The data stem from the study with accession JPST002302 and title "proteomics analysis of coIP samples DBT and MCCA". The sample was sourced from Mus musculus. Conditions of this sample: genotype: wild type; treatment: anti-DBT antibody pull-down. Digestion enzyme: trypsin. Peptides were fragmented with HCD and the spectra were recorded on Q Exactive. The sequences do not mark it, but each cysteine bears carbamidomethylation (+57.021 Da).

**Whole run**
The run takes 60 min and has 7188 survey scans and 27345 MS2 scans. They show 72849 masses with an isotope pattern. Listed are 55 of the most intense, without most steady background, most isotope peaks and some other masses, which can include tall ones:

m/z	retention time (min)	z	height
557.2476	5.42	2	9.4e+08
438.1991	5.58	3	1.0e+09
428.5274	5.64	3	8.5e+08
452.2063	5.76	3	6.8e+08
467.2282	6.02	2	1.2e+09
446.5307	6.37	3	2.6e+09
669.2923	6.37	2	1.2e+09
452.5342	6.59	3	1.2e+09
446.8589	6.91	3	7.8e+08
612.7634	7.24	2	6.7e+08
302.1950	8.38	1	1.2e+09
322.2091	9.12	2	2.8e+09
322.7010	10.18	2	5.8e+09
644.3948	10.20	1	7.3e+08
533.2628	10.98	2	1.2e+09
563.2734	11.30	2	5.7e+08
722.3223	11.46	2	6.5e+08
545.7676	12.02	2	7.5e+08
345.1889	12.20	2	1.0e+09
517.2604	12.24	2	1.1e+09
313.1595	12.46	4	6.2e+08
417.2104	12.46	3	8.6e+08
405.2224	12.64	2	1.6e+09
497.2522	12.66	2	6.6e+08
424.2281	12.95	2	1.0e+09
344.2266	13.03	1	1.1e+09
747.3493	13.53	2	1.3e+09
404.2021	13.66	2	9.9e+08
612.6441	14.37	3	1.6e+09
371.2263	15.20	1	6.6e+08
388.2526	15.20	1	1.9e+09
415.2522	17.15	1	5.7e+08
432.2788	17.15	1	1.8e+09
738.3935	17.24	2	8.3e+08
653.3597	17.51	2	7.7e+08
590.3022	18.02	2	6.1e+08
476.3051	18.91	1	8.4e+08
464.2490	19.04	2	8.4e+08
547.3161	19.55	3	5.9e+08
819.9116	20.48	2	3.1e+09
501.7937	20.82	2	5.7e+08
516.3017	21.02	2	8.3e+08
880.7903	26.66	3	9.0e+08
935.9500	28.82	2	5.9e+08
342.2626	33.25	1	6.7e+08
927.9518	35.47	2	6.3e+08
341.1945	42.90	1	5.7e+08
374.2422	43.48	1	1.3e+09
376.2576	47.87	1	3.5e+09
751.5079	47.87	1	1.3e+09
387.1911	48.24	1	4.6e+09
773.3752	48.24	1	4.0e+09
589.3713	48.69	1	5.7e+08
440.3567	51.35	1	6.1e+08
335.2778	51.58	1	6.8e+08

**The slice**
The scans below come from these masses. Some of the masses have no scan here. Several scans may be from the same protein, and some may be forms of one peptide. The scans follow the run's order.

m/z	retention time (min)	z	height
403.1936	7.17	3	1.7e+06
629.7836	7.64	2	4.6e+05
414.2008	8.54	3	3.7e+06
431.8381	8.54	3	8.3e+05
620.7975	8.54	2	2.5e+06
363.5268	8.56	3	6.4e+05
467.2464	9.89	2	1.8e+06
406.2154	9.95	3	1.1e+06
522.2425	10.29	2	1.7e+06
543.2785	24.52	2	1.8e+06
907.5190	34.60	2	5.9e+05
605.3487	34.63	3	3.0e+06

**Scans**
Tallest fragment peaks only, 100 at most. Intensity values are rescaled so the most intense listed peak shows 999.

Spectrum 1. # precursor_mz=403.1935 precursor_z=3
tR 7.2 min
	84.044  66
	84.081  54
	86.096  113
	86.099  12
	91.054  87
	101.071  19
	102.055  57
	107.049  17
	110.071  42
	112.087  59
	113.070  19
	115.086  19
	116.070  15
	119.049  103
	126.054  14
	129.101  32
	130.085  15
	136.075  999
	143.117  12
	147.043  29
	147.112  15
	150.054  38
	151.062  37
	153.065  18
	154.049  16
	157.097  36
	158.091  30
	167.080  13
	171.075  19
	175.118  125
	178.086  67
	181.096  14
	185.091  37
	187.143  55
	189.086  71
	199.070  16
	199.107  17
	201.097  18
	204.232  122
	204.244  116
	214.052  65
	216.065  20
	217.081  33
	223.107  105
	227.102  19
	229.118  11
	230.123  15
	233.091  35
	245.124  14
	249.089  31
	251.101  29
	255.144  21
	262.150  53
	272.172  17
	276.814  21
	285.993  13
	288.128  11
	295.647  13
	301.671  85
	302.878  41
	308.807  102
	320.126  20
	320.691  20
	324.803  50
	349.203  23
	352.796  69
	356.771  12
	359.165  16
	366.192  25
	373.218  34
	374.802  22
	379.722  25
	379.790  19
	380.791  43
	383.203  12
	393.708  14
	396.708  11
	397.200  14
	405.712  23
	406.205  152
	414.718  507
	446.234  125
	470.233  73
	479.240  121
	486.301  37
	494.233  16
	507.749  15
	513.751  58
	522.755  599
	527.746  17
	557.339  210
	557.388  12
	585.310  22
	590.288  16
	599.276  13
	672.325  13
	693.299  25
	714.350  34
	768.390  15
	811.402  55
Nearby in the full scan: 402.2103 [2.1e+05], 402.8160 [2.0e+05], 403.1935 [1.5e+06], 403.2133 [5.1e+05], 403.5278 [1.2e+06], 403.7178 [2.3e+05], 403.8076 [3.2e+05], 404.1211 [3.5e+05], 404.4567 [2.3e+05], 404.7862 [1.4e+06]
Best hit: YSEPERPSSR 0.99
Ion assignments: immonium E-H2O (84.044), immonium E (102.055), immonium R-NH3 (112.087), immonium Y (136.075), internal-PS-CO (157.097), y1-NH3 (158.091), internal-PS-H2O (167.080), y1 (175.118), internal-PS (185.091), internal-SE-CO (189.086), internal-SE-H2O (199.070), internal-EP-CO (199.107), internal-SE (217.081), a2 (223.107), internal-EP (227.102), b2-H2O (233.091), y2-NH3 (245.124), b2 (251.101), y2 (262.150), y7³⁺ (276.814), y5²⁺ (301.671), y6²⁺ (366.192), internal-PER (383.203), y7-H2O²⁺ (405.712), y7-NH3²⁺ (406.205), y7²⁺ (414.718), y4 (446.234), y8-H2O²⁺ (470.233), y8²⁺ (479.240), y9-H2O²⁺ (513.751), y9²⁺ (522.755), y5-NH3 (585.310), y6-NH3 (714.350), y7-NH3 (811.402)

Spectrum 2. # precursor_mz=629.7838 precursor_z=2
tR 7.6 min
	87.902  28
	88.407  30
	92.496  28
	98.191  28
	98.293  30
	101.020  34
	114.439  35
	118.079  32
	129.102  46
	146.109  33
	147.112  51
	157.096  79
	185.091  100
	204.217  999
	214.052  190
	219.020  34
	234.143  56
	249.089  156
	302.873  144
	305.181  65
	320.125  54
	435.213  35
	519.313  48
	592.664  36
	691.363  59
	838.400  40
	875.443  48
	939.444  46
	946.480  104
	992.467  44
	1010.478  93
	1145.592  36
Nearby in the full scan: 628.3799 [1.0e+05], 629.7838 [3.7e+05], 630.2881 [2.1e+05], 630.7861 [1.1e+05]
Best hit: TM(+15.99)ATM(+15.99)GDTLASK 0.99
Ion assignments: y1-H2O (129.102), y1 (147.112), b2-CH4SO (185.091), y2 (234.143), b2 (249.089), y3 (305.181), b3 (320.125), y5 (519.313), y7 (691.363), y8 (838.400), y9-CH4SO (875.443), y9 (939.444), y10-CH4SO (946.480), y10-H2O (992.467), y10 (1010.478)

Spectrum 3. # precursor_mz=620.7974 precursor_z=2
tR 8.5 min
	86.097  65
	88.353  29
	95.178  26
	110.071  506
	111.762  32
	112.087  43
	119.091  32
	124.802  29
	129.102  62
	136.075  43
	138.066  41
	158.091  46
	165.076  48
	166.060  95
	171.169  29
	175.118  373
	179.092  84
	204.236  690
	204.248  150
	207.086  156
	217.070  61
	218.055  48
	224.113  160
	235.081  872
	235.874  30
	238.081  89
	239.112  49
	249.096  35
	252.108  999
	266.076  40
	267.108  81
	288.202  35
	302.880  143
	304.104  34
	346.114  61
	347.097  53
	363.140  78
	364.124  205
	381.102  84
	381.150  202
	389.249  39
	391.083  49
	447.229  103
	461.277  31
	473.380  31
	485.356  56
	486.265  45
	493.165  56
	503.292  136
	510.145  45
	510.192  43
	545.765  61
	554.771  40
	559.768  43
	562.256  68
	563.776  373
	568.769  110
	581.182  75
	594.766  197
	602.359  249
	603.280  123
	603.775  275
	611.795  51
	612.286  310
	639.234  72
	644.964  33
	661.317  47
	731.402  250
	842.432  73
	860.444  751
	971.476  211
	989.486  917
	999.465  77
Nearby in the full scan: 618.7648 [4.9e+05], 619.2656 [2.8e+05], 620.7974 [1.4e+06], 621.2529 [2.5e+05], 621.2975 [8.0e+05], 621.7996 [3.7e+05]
Best hit: NHEEEVNTLR 0.99
Ion assignments: immonium L/I (86.097), immonium H (110.071), immonium R-NH3 (112.087), y1-NH3 (158.091), y1 (175.118), a2 (224.113), b2-NH3 (235.081), internal-HE-CO (239.112), internal-HE-H2O (249.096), b2 (252.108), internal-HE (267.108), y2 (288.202), b3-H2O (363.140), b3-NH3 (364.124), b3 (381.150), y3 (389.249), y4-NH3 (486.265), b4-NH3 (493.165), y4 (503.292), b4 (510.192), y9-H2O²⁺ (554.771), y9²⁺ (563.776), y5 (602.359), p-H2O²⁺ (611.795), p-NH3²⁺ (612.286), b5 (639.234), y6 (731.402), y7-H2O (842.432), y7 (860.444), y8-H2O (971.476), y8 (989.486)

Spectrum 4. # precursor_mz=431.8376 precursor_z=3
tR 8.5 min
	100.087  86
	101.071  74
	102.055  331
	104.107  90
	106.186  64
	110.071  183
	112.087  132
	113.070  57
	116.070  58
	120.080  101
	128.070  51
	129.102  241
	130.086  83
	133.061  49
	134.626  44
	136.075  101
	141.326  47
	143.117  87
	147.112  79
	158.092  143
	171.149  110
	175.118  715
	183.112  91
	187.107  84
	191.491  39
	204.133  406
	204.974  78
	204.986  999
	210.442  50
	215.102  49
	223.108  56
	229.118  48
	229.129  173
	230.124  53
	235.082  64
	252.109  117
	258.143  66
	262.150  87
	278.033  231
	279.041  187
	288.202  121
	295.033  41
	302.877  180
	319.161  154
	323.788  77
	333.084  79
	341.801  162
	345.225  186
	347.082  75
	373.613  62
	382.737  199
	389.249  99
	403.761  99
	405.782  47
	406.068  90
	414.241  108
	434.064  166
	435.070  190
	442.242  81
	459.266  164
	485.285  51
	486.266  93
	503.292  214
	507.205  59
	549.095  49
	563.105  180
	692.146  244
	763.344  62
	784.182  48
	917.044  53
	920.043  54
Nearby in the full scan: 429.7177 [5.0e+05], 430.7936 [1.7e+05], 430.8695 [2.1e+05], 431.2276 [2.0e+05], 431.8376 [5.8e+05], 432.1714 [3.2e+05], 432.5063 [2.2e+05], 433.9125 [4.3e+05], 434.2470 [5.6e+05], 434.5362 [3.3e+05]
Relative to scan 3, this peptide measures about 52.91 Da heavier. Shared peaks include scan 3's b2, y1, y2, y3 and y4. Moved by the same mass: that scan's b3 to 434.064, b4 to 563.105, b5 to 692.146.
Best hit: NHEEEVNTLR with an iron(III) ion in place of three protons (+52.911 Da); the site is not settled 0.90
Ion assignments: immonium E (102.055), immonium H (110.071), immonium R-NH3 (112.087), y1-NH3 (158.092), y1 (175.118), b2-NH3 (235.082), b2 (252.109), y2 (288.202), y3 (389.249), a3 (406.068), b3 (434.064), y4-H2O (485.285), y4-NH3 (486.266), y4 (503.292), b4 (563.105), b5 (692.146)

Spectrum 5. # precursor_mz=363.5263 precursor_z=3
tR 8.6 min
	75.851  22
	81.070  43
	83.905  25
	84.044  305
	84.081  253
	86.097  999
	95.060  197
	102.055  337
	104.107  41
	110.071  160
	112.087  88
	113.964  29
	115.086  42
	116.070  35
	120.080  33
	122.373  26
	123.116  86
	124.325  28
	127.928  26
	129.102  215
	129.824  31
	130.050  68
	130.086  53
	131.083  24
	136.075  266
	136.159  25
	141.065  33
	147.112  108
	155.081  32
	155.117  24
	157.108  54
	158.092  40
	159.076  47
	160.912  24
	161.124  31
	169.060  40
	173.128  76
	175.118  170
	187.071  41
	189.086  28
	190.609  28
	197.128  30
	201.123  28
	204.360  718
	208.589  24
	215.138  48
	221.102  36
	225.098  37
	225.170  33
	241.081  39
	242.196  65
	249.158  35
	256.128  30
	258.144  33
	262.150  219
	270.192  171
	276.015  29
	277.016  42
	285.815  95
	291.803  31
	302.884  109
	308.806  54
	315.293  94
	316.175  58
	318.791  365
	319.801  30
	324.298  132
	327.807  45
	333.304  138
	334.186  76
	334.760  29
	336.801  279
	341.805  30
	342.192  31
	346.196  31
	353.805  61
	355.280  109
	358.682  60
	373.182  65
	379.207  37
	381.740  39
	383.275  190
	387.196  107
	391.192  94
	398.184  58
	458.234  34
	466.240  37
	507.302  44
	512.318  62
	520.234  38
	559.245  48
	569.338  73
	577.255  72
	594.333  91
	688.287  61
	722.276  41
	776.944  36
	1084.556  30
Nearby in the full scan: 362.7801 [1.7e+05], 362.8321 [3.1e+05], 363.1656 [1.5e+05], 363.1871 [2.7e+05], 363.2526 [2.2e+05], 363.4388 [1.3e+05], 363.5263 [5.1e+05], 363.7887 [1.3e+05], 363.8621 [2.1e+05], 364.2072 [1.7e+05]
Best hit: RLLEGEESR 0.99
Ion assignments: immonium E-H2O (84.044), immonium L/I (86.097), immonium E (102.055), immonium R-NH3 (112.087), y1-H2O (157.108), y1-NH3 (158.092), y1 (175.118), a2 (242.196), y2 (262.150), b2 (270.192), a3 (355.280), y3-H2O (373.182), b3 (383.275), y3 (391.192), b4 (512.318), y4 (520.234), y5-H2O (559.245), b5 (569.338), y5 (577.255), y6-H2O (688.287)

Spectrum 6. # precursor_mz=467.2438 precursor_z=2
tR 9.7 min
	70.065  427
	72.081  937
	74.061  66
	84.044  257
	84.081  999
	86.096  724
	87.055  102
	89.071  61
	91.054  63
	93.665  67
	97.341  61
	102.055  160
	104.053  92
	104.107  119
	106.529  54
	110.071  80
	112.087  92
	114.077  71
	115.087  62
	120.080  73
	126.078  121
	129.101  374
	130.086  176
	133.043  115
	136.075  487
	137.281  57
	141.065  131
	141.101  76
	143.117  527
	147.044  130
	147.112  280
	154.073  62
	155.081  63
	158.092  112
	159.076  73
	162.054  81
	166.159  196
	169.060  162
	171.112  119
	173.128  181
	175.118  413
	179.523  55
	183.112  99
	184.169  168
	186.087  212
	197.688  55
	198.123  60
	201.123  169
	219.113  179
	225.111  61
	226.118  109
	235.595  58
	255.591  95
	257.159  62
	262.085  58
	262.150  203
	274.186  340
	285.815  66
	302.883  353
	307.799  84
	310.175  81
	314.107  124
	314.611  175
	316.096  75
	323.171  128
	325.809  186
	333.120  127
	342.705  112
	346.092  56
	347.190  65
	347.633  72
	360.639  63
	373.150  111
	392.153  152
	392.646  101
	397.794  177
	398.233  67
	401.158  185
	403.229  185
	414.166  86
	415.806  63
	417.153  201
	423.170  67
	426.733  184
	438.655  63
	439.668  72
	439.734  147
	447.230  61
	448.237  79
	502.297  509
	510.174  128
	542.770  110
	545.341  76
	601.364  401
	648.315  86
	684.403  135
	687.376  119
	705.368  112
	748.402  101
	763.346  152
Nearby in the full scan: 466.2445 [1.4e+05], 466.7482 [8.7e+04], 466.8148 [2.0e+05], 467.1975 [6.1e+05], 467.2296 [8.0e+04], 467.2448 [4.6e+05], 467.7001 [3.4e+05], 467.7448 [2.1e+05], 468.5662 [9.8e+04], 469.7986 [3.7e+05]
Best hit: ANM(+15.99)VVEVR 0.99
Ion assignments: immonium V (72.081), immonium E-H2O (84.044), immonium N (87.055), immonium E (102.055), immonium M (104.053), immonium R-NH3 (112.087), a2 (158.092), b2-NH3 (169.060), y1 (175.118), b2 (186.087), y2-NH3 (257.159), y2 (274.186), b3-NH3 (316.096), b3 (333.120), y3 (403.229), y4 (502.297), y5 (601.364), y6-CH4SO (684.403), y6 (748.402)

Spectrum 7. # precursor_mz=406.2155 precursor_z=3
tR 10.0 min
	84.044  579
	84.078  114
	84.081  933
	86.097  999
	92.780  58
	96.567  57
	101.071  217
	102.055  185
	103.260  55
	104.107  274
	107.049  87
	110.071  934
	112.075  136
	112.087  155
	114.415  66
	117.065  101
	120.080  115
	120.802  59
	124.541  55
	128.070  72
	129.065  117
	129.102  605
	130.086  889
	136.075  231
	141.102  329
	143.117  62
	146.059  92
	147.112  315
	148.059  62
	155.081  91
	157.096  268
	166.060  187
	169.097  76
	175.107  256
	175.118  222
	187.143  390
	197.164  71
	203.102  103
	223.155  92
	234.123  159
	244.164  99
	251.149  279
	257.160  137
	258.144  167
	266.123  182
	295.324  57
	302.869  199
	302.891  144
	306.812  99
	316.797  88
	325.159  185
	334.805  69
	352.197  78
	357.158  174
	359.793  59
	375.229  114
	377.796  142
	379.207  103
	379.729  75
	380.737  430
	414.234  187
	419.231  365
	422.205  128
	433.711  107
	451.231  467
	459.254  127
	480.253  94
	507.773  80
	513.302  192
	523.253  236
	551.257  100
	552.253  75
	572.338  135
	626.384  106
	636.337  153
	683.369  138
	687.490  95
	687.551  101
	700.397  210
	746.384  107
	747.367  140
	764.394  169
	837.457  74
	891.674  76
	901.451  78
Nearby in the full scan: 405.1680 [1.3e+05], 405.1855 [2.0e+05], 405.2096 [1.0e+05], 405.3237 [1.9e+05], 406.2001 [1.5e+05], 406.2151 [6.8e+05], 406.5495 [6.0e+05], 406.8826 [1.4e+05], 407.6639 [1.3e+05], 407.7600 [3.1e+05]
Best hit: TTIHQLTM(+15.99)QK 0.99
Ion assignments: immonium Q-NH3 (84.044), immonium K-NH3 (84.081), immonium L/I (86.097), immonium Q (101.071), immonium H (110.071), y1-H2O (129.102), y1-NH3 (130.086), y1 (147.112), a2 (175.107), b2 (203.102), y2-H2O (257.160), y2-NH3 (258.144), internal-TIH (352.197), internal-IHQ (379.207), y7-CH4SO²⁺ (419.231), y3 (422.205), y7²⁺ (451.231), y4-CH4SO (459.254), internal-TIHQ (480.253), y8²⁺ (507.773), y4 (523.253), y5-CH4SO (572.338), y5 (636.337), y6-CH4SO (700.397), y6-H2O (746.384), y6-NH3 (747.367), y6 (764.394), y7-CH4SO (837.457), y7 (901.451)

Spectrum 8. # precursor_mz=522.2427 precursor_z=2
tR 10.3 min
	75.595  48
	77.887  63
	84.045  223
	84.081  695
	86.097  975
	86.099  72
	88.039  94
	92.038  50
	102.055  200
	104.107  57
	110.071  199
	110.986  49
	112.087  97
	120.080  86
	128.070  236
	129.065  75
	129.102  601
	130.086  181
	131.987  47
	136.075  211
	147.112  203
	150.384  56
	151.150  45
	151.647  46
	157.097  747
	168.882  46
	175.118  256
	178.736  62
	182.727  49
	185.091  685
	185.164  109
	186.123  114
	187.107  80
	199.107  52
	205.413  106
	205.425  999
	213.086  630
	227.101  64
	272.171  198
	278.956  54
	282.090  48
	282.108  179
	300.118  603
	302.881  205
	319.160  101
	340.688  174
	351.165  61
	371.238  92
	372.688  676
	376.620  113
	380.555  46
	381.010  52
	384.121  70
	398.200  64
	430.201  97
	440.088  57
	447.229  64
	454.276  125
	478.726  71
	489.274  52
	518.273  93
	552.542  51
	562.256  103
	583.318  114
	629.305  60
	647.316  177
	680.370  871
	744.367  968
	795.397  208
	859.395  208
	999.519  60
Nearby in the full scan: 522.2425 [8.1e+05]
Best hit: SPDPEM(+15.99)VPR 0.99
Ion assignments: immonium E-H2O (84.045), immonium D (88.039), immonium E (102.055), immonium R-NH3 (112.087), a2 (157.097), y1 (175.118), b2 (185.091), y2 (272.171), b3-H2O (282.108), b3 (300.118), y6-CH4SO²⁺ (340.688), y3 (371.238), y6²⁺ (372.688), y7-CH4SO²⁺ (398.200), y7²⁺ (430.201), y4-CH4SO (454.276), y8²⁺ (478.726), y4 (518.273), y5-CH4SO (583.318), y5-H2O (629.305), y5 (647.316), y6-CH4SO (680.370), y6 (744.367), y7-CH4SO (795.397), y7 (859.395)

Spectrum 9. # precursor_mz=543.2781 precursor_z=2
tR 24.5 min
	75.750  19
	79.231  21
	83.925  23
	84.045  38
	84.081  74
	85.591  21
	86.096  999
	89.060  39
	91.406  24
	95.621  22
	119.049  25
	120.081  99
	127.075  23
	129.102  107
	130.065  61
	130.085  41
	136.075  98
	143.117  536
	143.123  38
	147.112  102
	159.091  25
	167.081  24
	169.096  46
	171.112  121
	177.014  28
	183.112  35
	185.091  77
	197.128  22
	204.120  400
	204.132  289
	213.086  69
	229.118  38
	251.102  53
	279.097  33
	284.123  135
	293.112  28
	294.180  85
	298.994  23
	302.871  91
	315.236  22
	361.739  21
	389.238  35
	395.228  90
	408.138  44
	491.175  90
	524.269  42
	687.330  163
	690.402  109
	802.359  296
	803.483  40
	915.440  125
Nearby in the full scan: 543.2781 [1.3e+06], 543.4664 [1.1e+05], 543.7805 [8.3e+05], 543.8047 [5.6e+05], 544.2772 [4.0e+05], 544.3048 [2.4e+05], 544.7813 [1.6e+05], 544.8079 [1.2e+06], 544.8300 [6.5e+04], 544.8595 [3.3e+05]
Best hit: no peptide assigned

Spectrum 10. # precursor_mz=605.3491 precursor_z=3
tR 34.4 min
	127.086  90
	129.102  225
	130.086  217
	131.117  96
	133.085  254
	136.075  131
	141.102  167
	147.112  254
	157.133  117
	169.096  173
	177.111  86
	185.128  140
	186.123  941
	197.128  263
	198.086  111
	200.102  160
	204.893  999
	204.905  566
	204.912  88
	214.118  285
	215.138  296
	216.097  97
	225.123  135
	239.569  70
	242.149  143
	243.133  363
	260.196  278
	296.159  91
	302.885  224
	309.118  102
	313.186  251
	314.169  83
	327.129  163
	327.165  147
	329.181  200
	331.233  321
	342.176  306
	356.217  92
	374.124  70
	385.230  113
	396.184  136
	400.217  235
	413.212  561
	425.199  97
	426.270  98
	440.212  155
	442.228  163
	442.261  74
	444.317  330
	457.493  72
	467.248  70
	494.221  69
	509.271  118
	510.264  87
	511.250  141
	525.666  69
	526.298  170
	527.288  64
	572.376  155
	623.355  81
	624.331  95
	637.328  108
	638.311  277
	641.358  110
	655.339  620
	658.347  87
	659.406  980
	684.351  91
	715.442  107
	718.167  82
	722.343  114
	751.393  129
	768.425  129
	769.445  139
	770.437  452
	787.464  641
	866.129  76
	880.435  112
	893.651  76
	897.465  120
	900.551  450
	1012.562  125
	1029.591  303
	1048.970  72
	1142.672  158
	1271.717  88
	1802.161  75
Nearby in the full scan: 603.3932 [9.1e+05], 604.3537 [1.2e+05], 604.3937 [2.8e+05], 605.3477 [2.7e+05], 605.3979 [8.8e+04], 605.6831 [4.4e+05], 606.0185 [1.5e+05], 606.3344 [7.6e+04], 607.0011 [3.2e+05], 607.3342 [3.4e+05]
Best hit: TVQTLEIELQSQLALK 0.90
Ion assignments: y1-H2O (129.102), y1-NH3 (130.086), y1 (147.112), y2 (260.196), internal-QLA (313.186), b3 (329.181), y3 (331.233), internal-LEI (356.217), y7-H2O²⁺ (385.230), internal-SQLA (400.217), internal-QLAL (426.270), y8-NH3²⁺ (442.261), y4 (444.317), y5 (572.376), y6 (659.406), y7-NH3 (770.437), y7 (787.464), y8 (900.551), y9-NH3 (1012.562), y9 (1029.591), y10 (1142.672), y11 (1271.717)

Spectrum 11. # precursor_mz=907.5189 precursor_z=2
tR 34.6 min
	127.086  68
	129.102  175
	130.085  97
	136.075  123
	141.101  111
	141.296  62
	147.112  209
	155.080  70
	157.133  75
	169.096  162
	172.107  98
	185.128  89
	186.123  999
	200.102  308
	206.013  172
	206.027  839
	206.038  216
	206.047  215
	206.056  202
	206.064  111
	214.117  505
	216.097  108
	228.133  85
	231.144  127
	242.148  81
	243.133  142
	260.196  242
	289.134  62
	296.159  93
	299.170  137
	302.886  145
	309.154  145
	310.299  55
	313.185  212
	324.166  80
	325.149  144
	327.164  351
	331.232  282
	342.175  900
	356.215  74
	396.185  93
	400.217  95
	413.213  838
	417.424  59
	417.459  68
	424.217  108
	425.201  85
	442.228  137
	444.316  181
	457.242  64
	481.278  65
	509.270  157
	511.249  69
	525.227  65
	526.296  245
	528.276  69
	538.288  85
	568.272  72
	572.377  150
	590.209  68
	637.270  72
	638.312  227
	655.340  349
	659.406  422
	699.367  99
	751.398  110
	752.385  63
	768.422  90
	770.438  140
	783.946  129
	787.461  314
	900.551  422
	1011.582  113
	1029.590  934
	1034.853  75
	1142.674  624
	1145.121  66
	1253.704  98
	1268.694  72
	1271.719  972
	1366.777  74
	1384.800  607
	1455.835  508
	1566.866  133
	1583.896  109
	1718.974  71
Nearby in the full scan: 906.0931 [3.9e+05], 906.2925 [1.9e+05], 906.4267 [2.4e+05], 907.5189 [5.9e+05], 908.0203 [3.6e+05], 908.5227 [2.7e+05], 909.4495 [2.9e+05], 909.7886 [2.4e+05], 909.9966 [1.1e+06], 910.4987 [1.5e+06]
The same neutral mass as scan 10, at another charge and at about the same time. Shared peaks include that scan's y4, y5, y6, y7, y8, y9, y10 and y11.
Best hit: TVQTLEIELQSQLALK 0.99
Ion assignments: y1-H2O (129.102), y1-NH3 (130.085), y1 (147.112), y2 (260.196), internal-QLA (313.185), y3 (331.232), internal-LEI (356.215), internal-SQLA (400.217), y4 (444.316), internal-LQSQ (457.242), y5 (572.377), y6 (659.406), y7-NH3 (770.438), y7 (787.461), y8 (900.551), y9-H2O (1011.582), y9 (1029.590), y10 (1142.674), y11-H2O (1253.704), y11 (1271.719), y12-H2O (1366.777), y12 (1384.800)

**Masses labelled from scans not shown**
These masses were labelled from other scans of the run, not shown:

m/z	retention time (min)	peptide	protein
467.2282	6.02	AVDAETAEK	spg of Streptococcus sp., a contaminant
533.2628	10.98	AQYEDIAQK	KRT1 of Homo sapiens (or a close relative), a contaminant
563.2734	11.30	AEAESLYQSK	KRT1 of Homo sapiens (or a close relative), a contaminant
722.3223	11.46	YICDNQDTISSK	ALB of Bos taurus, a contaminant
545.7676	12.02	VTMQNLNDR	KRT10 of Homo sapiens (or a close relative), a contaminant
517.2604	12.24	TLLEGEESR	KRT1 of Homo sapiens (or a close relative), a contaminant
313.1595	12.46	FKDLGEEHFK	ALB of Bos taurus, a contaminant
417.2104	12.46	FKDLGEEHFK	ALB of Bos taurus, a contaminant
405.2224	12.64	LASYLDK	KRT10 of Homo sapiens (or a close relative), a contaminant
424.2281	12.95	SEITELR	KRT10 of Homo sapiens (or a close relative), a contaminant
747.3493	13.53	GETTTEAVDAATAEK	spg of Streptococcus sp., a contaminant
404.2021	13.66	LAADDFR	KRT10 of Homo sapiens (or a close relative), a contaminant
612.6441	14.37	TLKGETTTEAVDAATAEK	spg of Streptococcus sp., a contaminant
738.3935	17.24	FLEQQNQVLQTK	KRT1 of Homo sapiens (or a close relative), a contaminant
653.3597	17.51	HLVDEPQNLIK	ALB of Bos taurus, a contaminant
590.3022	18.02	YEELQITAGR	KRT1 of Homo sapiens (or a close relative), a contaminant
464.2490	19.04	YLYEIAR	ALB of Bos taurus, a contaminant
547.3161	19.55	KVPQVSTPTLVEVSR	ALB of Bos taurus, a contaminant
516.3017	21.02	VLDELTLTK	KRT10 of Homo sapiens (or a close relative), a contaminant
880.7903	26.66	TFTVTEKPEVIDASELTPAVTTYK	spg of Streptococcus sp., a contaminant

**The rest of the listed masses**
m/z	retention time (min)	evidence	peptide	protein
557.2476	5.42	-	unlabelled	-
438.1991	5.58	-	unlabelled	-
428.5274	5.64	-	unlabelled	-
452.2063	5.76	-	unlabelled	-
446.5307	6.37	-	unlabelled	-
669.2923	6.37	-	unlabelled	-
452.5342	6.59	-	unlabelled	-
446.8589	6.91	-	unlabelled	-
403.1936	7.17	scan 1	YSEPERPSSR	Sec16a
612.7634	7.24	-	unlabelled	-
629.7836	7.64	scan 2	TM(+15.99)ATM(+15.99)GDTLASK	Sec16a
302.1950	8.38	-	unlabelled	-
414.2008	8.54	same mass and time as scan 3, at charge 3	NHEEEVNTLR	Krt31 (or a close relative), a contaminant
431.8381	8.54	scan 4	NHEEEVNTLR and an iron(III) ion in place of three protons (+52.911 Da), position not fixed by the fragments	Krt31 (or a close relative), a contaminant
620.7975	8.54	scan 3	NHEEEVNTLR	Krt31 (or a close relative), a contaminant
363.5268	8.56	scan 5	RLLEGEESR	-
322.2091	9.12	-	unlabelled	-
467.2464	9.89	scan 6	ANM(+15.99)VVEVR	Sec16a
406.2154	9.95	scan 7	TTIHQLTM(+15.99)QK	Dsp
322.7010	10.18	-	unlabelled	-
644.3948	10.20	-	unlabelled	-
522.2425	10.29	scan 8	SPDPEM(+15.99)VPR	Sec16a
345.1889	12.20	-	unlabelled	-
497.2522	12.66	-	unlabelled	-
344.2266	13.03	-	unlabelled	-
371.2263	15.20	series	probably an ethoxylated polymer, in a series 44.026 Da apart in neutral mass	-
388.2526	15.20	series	probably an ethoxylated polymer, in a series 44.026 Da apart in neutral mass	-
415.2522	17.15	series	probably an ethoxylated polymer, in a series 44.026 Da apart in neutral mass	-
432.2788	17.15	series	probably an ethoxylated polymer, in a series 44.026 Da apart in neutral mass	-
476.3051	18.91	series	probably an ethoxylated polymer, in a series 44.026 Da apart in neutral mass	-
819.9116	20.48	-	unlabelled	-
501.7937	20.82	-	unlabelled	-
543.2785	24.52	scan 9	unlabelled	-
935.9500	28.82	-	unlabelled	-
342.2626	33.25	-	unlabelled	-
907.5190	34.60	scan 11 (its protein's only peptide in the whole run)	TVQTLEIELQSQLALK	Krt24 (or a close relative), a contaminant (rests on one peptide)
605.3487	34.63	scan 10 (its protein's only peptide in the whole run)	TVQTLEIELQSQLALK	Krt24 (or a close relative), a contaminant (rests on one peptide)
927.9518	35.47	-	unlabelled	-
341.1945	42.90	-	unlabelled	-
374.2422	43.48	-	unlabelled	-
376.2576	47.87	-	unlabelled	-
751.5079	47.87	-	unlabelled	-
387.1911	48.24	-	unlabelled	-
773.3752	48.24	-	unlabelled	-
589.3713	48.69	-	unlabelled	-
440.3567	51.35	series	probably an ethoxylated polymer, in a series 44.026 Da apart in neutral mass	-
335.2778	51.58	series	probably an ethoxylated polymer, in a series 44.026 Da apart in neutral mass	-

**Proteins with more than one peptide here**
- Scans 1, 2, 6 and 8: 4 peptides of Protein transport protein Sec16A (Sec16a, E9QAT4). These scans cover residues 651-658, 1231-1240, 1737-1748 and 2043-2051 of its 2357 residues.